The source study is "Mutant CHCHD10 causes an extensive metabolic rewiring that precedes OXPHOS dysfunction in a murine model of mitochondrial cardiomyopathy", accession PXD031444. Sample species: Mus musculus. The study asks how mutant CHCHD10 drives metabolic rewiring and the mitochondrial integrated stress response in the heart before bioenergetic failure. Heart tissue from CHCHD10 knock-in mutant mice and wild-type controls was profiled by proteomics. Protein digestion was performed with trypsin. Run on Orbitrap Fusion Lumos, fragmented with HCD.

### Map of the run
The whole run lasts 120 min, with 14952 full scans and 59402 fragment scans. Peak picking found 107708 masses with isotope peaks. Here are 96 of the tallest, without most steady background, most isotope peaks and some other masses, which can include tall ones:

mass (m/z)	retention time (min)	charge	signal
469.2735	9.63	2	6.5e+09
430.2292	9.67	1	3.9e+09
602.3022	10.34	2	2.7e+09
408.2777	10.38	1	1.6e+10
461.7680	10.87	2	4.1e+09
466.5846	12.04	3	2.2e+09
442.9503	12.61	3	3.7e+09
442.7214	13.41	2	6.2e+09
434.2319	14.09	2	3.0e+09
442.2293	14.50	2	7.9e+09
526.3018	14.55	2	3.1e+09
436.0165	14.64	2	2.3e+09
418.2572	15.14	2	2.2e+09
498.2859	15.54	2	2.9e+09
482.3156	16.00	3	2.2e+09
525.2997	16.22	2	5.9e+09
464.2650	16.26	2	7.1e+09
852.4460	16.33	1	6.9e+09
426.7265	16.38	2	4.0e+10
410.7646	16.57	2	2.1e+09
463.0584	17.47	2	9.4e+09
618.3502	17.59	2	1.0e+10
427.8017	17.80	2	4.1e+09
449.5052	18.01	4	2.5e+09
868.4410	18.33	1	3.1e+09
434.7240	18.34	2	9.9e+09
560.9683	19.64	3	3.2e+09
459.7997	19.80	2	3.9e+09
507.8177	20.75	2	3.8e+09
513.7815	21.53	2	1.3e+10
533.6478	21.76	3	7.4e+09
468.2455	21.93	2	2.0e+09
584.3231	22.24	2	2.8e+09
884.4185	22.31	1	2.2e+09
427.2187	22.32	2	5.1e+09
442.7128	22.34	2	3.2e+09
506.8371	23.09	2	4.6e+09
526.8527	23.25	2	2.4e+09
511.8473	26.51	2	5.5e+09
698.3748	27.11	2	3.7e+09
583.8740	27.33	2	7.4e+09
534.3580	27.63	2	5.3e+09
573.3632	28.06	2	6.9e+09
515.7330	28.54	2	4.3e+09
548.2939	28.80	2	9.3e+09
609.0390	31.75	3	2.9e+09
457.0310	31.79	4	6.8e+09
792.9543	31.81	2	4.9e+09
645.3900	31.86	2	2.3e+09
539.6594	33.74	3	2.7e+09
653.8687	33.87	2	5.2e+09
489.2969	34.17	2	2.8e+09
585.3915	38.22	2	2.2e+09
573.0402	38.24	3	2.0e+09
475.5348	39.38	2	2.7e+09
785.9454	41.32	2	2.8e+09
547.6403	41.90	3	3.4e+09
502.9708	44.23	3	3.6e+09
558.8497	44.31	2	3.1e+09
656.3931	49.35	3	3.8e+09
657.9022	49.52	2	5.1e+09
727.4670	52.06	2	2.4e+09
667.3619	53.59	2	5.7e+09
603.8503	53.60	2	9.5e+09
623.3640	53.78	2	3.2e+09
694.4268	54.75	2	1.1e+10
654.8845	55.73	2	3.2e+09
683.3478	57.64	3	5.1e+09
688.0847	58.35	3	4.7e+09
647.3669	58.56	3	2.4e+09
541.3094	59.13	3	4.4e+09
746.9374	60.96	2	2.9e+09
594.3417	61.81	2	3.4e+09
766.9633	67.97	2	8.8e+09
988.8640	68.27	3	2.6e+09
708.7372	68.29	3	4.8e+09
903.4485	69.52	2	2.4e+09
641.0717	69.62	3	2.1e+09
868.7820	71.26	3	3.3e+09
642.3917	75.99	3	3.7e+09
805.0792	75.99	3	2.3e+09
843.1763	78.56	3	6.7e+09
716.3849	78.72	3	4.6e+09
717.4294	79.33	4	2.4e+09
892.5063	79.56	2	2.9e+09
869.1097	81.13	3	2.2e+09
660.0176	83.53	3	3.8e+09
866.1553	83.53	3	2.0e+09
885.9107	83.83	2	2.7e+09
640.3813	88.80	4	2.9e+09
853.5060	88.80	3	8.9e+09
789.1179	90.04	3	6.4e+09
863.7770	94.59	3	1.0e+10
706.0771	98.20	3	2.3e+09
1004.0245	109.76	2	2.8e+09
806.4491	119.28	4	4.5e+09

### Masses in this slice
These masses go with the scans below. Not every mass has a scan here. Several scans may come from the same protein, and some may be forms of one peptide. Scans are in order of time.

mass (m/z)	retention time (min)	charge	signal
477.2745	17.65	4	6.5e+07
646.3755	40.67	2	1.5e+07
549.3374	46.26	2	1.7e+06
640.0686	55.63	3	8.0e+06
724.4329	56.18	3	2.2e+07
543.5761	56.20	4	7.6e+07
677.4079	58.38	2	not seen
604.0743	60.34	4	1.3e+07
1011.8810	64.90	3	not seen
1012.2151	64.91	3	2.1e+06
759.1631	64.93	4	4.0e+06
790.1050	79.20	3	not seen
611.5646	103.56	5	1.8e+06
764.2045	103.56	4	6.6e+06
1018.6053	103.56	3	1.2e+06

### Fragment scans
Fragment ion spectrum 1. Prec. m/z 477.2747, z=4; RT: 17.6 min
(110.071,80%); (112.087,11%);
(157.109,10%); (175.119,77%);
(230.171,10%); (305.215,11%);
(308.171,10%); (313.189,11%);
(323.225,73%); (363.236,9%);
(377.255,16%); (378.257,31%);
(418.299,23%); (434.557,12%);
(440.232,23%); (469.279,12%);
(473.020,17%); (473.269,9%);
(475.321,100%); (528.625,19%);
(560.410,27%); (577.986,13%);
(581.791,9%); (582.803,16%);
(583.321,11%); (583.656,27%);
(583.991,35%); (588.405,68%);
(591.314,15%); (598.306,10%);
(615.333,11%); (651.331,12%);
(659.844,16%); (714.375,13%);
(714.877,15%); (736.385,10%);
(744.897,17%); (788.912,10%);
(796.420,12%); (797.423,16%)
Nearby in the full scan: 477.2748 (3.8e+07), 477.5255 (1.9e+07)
Top candidate: [TMTpro]-LGIHEDSQN[Deamidated]RK[TMTpro]
Reliability: 55%
Alternatives: [TMTpro]-LGIHEDSQ[Deamidated]NRK[TMTpro] (35%)
Protein: Heat shock protein HSP 90-alpha (Hsp90aa1, P07901)
Annotated peaks under the best match:
* 110.071 = imm H
* 112.087 = imm R-NH3
* 305.215 = whole tag
* 313.189 = y5 3+
* 363.236 = b4 2+
* 418.299 = b1
* 440.232 = y8 3+
* 469.279 = y5 2+
* 473.020 = prec-NH3 4+
* 473.269 = prec-NH3 4+ isotope
* 475.321 = b2
* 560.410 = a3
* 582.803 = y7-NH3 2+
* 588.405 = b3
* 591.314 = y7 2+
* 651.331 = y8-NH3 2+
* 659.844 = y8 2+
* 736.385 = y10-NH3 2+
* 744.897 = y10 2+

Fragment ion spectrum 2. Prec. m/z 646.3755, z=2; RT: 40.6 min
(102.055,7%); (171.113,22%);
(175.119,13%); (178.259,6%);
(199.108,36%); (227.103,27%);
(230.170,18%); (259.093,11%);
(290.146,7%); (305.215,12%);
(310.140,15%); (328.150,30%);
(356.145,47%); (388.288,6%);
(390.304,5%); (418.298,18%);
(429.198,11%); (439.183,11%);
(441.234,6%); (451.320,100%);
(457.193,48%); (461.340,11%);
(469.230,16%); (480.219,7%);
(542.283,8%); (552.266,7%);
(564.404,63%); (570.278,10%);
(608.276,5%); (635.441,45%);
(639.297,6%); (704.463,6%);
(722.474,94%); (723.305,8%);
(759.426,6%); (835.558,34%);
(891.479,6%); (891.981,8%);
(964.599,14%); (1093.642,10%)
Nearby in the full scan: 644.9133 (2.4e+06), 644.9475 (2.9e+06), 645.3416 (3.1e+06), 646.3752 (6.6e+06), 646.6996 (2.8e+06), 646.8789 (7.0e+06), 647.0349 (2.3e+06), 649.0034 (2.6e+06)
Top candidate: TPEELSAIK[TMTpro]
Reliability: 99%
Alternatives: none
Protein: Annexin A5 (Anxa5, P48036)
Annotated peaks:
* 102.055 = imm E
* 171.113 = a2
* 199.108 = b2
* 227.103 = internal-PE
* 259.093 = internal-EE
* 305.215 = whole tag
* 310.140 = b3-H2O
* 328.150 = b3
* 356.145 = internal-PEE
* 429.198 = a4
* 439.183 = b4-H2O
* 451.320 = y1
* 457.193 = b4
* 469.230 = internal-PEEL
* 542.283 = a5
* 552.266 = b5-H2O
* 564.404 = y2
* 570.278 = b5
* 635.441 = y3
* 639.297 = b6-H2O
* 704.463 = y4-H2O
* 722.474 = y4
* 835.558 = y5
* 964.599 = y6
* 1093.642 = y7

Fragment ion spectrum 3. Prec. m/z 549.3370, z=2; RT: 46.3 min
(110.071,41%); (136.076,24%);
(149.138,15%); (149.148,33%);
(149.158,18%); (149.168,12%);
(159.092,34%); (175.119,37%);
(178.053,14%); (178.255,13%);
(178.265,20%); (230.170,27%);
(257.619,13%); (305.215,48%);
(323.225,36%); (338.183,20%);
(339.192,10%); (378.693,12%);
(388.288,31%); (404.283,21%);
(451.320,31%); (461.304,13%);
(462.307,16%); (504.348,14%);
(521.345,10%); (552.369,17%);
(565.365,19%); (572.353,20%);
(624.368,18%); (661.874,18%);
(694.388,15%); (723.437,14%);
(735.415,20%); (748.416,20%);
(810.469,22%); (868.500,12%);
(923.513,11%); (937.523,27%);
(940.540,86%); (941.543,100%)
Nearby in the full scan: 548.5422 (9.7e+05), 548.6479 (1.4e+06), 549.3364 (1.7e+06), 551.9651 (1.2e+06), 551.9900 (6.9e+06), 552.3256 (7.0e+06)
Top candidate: [TMTpro]-VYGVSLR
Reliability: 70%
Alternatives: none
Protein: SH3 domain-binding protein 1 (Sh3bp1, P55194), if the peptide is right
Annotated peaks:
* 136.076 = imm Y
* 175.119 = y1
* 305.215 = whole tag
* 404.283 = b1
* 624.368 = b3
* 694.388 = y6
* 723.437 = b4
* 810.469 = b5

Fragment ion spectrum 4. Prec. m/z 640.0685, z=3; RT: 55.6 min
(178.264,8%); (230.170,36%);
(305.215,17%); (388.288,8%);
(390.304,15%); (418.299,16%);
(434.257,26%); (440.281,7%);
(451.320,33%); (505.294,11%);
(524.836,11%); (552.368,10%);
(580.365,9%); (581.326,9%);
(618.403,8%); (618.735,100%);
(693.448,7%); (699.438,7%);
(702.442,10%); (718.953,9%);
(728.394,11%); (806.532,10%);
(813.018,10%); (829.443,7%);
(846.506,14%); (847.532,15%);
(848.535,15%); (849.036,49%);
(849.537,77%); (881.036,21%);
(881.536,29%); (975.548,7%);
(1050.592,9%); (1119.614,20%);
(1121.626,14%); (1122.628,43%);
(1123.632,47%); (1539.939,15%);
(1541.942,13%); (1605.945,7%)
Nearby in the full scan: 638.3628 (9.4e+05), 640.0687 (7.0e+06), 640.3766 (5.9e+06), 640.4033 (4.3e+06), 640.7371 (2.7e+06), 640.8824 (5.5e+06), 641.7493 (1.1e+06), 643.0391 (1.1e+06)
Top candidate: [TMTpro]-IM[Oxidation]K[TMTpro]DILEK[TMTpro]
Reliability: 90%
Alternatives: none
Protein: Heat shock protein HSP 90-alpha (Hsp90aa1, P07901)
Annotated peaks:
* 305.215 = whole tag
* 390.304 = a1
* 418.299 = b1
* 451.320 = y1
* 580.365 = y2
* 618.735 = prec-CH4SO 3+
* 693.448 = y3
* 806.532 = y4

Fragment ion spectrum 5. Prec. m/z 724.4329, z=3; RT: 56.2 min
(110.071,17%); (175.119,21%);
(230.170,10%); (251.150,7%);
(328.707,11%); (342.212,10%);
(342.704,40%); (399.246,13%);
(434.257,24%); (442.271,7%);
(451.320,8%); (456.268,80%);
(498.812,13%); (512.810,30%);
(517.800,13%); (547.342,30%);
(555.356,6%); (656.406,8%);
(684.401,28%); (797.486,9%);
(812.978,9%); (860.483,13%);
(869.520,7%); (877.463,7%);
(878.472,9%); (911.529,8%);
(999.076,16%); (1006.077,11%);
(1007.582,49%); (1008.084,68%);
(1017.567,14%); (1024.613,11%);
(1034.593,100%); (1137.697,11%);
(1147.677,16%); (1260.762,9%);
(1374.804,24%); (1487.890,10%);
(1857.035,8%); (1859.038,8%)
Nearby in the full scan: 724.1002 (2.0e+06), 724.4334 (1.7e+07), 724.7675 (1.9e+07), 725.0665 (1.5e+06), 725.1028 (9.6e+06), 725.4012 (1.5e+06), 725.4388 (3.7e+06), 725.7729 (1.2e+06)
Top candidate: [TMTpro]-ELHINLIPSK[TMTpro]QDR
Reliability: 99%
Alternatives: none
Protein: Heat shock protein HSP 90-alpha (Hsp90aa1, P07901)
Annotated peaks:
* 110.071 = imm H
* 175.119 = y1
* 251.150 = internal-LH
* 342.704 = b3 2+
* 399.246 = b4 2+
* 434.257 = b1
* 456.268 = b5 2+
* 512.810 = b6 2+
* 517.800 = y6 2+
* 547.342 = b2
* 656.406 = a3
* 684.401 = b3
* 797.486 = b4
* 812.978 = y11 2+
* 860.483 = internal-PSK[TMTpro]QD
* 869.520 = y12 2+
* 911.529 = b5
* 1007.582 = b6-NH3
* 1017.567 = y6-NH3
* 1024.613 = b6
* 1034.593 = y6
* 1137.697 = b7
* 1147.677 = y7
* 1260.762 = y8
* 1374.804 = y9
* 1487.890 = y10

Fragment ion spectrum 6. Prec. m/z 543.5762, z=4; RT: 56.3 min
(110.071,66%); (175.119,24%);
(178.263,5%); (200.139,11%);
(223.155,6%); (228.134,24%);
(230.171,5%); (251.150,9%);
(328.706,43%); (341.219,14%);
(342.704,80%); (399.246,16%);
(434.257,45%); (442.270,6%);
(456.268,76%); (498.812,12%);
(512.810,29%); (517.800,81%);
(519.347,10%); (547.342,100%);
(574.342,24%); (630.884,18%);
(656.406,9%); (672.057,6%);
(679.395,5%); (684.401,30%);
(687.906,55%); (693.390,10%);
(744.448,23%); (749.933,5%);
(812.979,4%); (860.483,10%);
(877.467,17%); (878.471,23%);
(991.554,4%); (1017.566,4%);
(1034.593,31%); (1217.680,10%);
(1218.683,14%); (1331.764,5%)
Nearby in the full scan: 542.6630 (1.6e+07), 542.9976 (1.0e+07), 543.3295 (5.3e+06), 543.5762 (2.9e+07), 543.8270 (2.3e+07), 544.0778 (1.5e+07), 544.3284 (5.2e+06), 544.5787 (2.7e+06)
Same neutral mass as scan 5, in a different charge state and at about the same time. The peaks in common include scan 5's b3 2+, b4 2+, b5 2+, b6 2+, y1, y6, y6 2+ and y11 2+.
Top candidate: [TMTpro]-ELHINLIPSK[TMTpro]QDR
Reliability: 99%
Alternatives: none
Protein: Heat shock protein HSP 90-alpha (Hsp90aa1, P07901)
Annotated peaks:
* 110.071 = imm H
* 175.119 = y1
* 200.139 = internal-IN-CO
* 223.155 = internal-LH-CO
* 228.134 = internal-IN
* 251.150 = internal-LH
* 341.219 = internal-INL
* 342.704 = b3 2+
* 399.246 = b4 2+
* 434.257 = b1
* 456.268 = b5 2+
* 512.810 = b6 2+
* 517.800 = y6 2+
* 519.347 = a2
* 547.342 = b2
* 574.342 = y7 2+
* 630.884 = y8 2+
* 656.406 = a3
* 679.395 = y9-NH3 2+
* 684.401 = b3
* 687.906 = y9 2+
* 744.448 = y10 2+
* 812.979 = y11 2+
* 860.483 = internal-PSK[TMTpro]QD
* 1017.566 = y6-NH3
* 1034.593 = y6

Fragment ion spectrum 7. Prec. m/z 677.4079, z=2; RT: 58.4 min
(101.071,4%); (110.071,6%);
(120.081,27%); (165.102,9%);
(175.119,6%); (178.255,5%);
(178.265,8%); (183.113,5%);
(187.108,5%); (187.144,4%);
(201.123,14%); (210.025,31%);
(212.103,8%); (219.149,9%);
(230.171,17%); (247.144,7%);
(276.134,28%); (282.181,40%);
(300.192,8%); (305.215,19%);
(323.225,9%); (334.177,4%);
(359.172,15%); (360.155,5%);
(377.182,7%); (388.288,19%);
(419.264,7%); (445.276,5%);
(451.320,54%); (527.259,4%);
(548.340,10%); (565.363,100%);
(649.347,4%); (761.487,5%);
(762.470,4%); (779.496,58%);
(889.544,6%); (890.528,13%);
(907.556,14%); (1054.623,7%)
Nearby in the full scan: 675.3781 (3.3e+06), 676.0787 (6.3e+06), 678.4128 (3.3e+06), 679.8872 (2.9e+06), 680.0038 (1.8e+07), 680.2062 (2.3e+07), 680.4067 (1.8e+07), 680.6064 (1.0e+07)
Top candidate: LSVFQTINK[TMTpro]
Reliability: 99%
Alternatives: none
Protein: Monocarboxylate transporter 1 (Slc16a1, P53986)
Annotated peaks:
* 101.071 = imm Q
* 120.081 = imm F
* 183.113 = b2-H2O
* 187.108 = internal-SV
* 201.123 = b2
* 219.149 = internal-VF-CO
* 247.144 = internal-VF
* 276.134 = internal-FQ
* 282.181 = b3-H2O
* 300.192 = b3
* 305.215 = whole tag
* 334.177 = internal-SVF
* 359.172 = internal-FQT-H2O
* 377.182 = internal-FQT
* 445.276 = y5-H2O 2+
* 451.320 = y1
* 548.340 = y2-NH3
* 565.363 = y2
* 761.487 = y4-H2O
* 762.470 = y4-NH3
* 779.496 = y4
* 889.544 = y5-H2O
* 890.528 = y5-NH3
* 907.556 = y5
* 1054.623 = y6

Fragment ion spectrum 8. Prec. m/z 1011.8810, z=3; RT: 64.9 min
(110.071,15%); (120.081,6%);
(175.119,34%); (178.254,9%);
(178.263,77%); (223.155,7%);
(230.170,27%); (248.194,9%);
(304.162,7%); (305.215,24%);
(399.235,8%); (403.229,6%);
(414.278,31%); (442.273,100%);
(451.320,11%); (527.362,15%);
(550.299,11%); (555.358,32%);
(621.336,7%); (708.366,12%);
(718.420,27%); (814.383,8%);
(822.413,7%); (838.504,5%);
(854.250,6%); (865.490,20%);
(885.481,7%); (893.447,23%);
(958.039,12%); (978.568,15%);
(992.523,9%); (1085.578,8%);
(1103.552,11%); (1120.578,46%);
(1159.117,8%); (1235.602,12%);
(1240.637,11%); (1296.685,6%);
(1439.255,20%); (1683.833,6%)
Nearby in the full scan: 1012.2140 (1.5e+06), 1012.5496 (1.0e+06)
Top candidate: [TMTpro]-HIYFITGETK[TMTpro]DQVANSAFVER
Reliability: 99%
Alternatives: none
Protein: Heat shock protein HSP 90-alpha (Hsp90aa1, P07901)
Annotated peaks:
* 110.071 = imm H
* 120.081 = imm F
* 175.119 = y1
* 304.162 = y2
* 305.215 = whole tag
* 403.229 = y3
* 414.278 = a1
* 442.273 = b1
* 527.362 = a2
* 550.299 = y4
* 555.358 = b2
* 621.336 = y5
* 708.366 = y6
* 718.420 = b3
* 822.413 = y7
* 865.490 = b4
* 893.447 = y8
* 978.568 = b5
* 992.523 = y9
* 1103.552 = y10-NH3
* 1120.578 = y10
* 1235.602 = y11
* 1296.685 = y20 2+

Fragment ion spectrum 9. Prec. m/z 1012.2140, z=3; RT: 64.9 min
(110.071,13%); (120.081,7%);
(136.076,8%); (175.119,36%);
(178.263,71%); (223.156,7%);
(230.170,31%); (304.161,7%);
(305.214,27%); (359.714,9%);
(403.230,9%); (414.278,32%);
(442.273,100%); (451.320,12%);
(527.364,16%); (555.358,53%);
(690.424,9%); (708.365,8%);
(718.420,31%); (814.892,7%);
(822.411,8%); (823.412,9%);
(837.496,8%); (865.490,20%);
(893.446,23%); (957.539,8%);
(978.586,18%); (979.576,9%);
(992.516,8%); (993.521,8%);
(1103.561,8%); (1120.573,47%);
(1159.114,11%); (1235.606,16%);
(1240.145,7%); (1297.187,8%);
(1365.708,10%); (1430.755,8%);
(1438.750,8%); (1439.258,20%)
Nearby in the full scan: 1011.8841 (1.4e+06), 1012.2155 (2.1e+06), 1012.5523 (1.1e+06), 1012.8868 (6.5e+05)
Top candidate: [TMTpro]-HIYFITGETK[TMTpro]DQVANSAFVER isolated at M+1
Reliability: 99%
Alternatives: none
Protein: Heat shock protein HSP 90-alpha (Hsp90aa1, P07901)
Annotated peaks:
* 110.071 = imm H
* 120.081 = imm F
* 136.076 = imm Y
* 175.119 = y1
* 304.161 = y2
* 305.214 = whole tag
* 359.714 = b3 2+
* 403.230 = y3
* 414.278 = a1
* 442.273 = b1
* 527.364 = a2
* 555.358 = b2
* 690.424 = a3
* 708.365 = y6
* 718.420 = b3
* 822.411 = y7
* 823.412 = y7 isotope
* 837.496 = a4
* 865.490 = b4
* 893.446 = y8
* 957.539 = b11 2+
* 992.516 = y9
* 993.521 = y9 isotope
* 1120.573 = y10
* 1235.606 = y11
* 1240.145 = y19 2+

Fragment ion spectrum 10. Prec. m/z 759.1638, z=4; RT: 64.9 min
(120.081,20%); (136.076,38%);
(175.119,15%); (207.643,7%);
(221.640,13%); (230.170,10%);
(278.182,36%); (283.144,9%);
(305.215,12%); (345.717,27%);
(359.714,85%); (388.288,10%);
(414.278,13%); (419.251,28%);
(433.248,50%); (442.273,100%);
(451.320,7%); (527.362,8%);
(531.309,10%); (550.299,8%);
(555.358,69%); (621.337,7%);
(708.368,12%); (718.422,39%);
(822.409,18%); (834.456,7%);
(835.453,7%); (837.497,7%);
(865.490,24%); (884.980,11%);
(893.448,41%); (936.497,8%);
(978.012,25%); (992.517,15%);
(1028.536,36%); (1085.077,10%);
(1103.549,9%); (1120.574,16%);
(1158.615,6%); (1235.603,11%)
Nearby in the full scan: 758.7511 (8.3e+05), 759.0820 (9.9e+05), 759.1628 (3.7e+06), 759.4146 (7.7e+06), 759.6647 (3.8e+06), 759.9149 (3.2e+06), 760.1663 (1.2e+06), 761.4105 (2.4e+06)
Same neutral mass as scan 8, at another charge and at about the same time. Recurring here: that scan's y4, y5, y6, y7, y8, y9, y10 and y11.
Top candidate: [TMTpro]-HIYFITGETK[TMTpro]DQVANSAFVER
Reliability: 99%
Alternatives: none
Protein: Heat shock protein HSP 90-alpha (Hsp90aa1, P07901)
Annotated peaks:
* 120.081 = imm F
* 136.076 = imm Y
* 175.119 = y1
* 221.640 = b1 2+
* 278.182 = b2 2+
* 305.215 = whole tag
* 359.714 = b3 2+
* 414.278 = a1
* 433.248 = b4 2+
* 442.273 = b1
* 527.362 = a2
* 531.309 = b6-H2O 2+
* 550.299 = y4
* 555.358 = b2
* 621.337 = y5
* 708.368 = y6
* 718.422 = b3
* 822.409 = y7
* 834.456 = y12 2+
* 837.497 = a4
* 865.490 = b4
* 884.980 = y13 2+
* 893.448 = y8
* 978.012 = y15 2+
* 992.517 = y9
* 1028.536 = y16 2+
* 1085.077 = y17 2+
* 1103.549 = y10-NH3
* 1120.574 = y10
* 1158.615 = y18 2+
* 1235.603 = y11

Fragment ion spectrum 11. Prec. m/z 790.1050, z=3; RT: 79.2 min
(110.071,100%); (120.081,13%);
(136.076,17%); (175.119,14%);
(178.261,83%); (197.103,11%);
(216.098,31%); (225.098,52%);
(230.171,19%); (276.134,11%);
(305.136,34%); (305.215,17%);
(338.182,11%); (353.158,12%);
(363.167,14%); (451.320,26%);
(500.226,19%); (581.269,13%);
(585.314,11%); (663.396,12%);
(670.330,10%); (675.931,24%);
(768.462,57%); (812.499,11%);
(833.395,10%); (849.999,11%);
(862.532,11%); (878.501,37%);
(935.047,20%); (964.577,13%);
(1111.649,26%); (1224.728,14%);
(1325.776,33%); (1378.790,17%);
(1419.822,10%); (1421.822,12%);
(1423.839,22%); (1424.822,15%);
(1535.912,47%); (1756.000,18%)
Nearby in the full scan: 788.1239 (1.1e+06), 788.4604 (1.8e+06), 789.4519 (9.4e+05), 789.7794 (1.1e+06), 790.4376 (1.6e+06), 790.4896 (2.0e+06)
Top candidate: HSQFIGYPITLFVEK[TMTpro]ER
Reliability: 99%
Alternatives: none
Protein: Heat shock protein HSP 90-alpha (Hsp90aa1, P07901)
Annotated peaks:
* 110.071 = imm H
* 120.081 = imm F
* 136.076 = imm Y
* 175.119 = y1
* 197.103 = a2
* 216.098 = internal-SQ
* 225.098 = b2
* 276.134 = internal-QF
* 305.215 = whole tag
* 353.158 = b3
* 363.167 = internal-SQF
* 500.226 = b4
* 663.396 = y8 2+
* 670.330 = b6
* 768.462 = y10 2+
* 833.395 = b7
* 849.999 = y11 2+
* 878.501 = y12 2+
* 935.047 = y13 2+
* 964.577 = y5
* 1111.649 = y6
* 1224.728 = y7
* 1325.776 = y8
* 1421.822 = y9-NH3
* 1535.912 = y10
* 1756.000 = y12

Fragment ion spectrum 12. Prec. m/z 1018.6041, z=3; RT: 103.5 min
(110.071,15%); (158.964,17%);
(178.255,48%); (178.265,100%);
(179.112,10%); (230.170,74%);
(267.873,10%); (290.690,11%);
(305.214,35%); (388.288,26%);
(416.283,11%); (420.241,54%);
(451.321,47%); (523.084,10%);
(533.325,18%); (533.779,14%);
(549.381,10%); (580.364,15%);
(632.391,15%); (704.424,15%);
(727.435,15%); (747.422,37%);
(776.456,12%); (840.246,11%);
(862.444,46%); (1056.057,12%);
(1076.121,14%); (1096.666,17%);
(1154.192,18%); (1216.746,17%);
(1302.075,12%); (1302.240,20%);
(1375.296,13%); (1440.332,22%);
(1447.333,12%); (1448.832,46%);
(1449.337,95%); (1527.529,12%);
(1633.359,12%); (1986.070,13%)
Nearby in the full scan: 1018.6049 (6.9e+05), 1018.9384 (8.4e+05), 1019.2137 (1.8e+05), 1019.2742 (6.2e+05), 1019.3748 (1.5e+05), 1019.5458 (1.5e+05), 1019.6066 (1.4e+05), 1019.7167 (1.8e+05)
Top candidate: [TMTpro]-DLVDDLK[TMTpro]SELTGK[TMTpro]FEK[TMTpro]
Reliability: 99%
Alternatives: none
Protein: Annexin A5 (Anxa5, P48036)
Annotated peaks:
* 290.690 = y2 2+
* 305.214 = whole tag
* 420.241 = b1
* 451.321 = y1
* 533.325 = b2
* 580.364 = y2
* 632.391 = b3
* 704.424 = b7 2+
* 727.435 = y3
* 747.422 = b4
* 862.444 = b5
* 1096.666 = y11 2+
* 1154.192 = y12 2+
* 1216.746 = y5
* 1302.240 = b15 2+

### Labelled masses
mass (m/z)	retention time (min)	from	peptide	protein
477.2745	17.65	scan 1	[TMTpro]-LGIHEDSQN[Deamidated]RK[TMTpro] (site uncertain)	Hsp90aa1
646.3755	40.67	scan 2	TPEELSAIK[TMTpro]	Anxa5
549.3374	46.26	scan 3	[TMTpro]-VYGVSLR (uncertain)	Sh3bp1, if the peptide is right
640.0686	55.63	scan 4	[TMTpro]-IM[Oxidation]K[TMTpro]DILEK[TMTpro]	Hsp90aa1
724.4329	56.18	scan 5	[TMTpro]-ELHINLIPSK[TMTpro]QDR	Hsp90aa1
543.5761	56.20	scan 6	[TMTpro]-ELHINLIPSK[TMTpro]QDR	Hsp90aa1
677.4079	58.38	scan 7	LSVFQTINK[TMTpro]	Slc16a1
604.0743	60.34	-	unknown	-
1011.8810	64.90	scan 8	[TMTpro]-HIYFITGETK[TMTpro]DQVANSAFVER	Hsp90aa1
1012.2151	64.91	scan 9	[TMTpro]-HIYFITGETK[TMTpro]DQVANSAFVER isolated at M+1	Hsp90aa1
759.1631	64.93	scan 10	[TMTpro]-HIYFITGETK[TMTpro]DQVANSAFVER	Hsp90aa1
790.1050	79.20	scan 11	HSQFIGYPITLFVEK[TMTpro]ER	Hsp90aa1
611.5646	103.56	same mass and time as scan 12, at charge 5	[TMTpro]-DLVDDLK[TMTpro]SELTGK[TMTpro]FEK[TMTpro]	Anxa5
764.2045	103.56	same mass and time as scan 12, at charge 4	[TMTpro]-DLVDDLK[TMTpro]SELTGK[TMTpro]FEK[TMTpro]	Anxa5
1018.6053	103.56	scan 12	[TMTpro]-DLVDDLK[TMTpro]SELTGK[TMTpro]FEK[TMTpro]	Anxa5

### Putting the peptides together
- Scans 1, 4, 5, 6, 8, 9, 10 and 11: 5 peptides of Heat shock protein HSP 90-alpha (Hsp90aa1, P07901). These scans cover residues 75-87, 210-226, 448-458, 491-511 and 575-582 of its 733 residues.
- Scans 2 and 12: 2 peptides of Annexin A5 (Anxa5, P48036). These scans cover residues 62-77 and 116-124 of its 319 residues.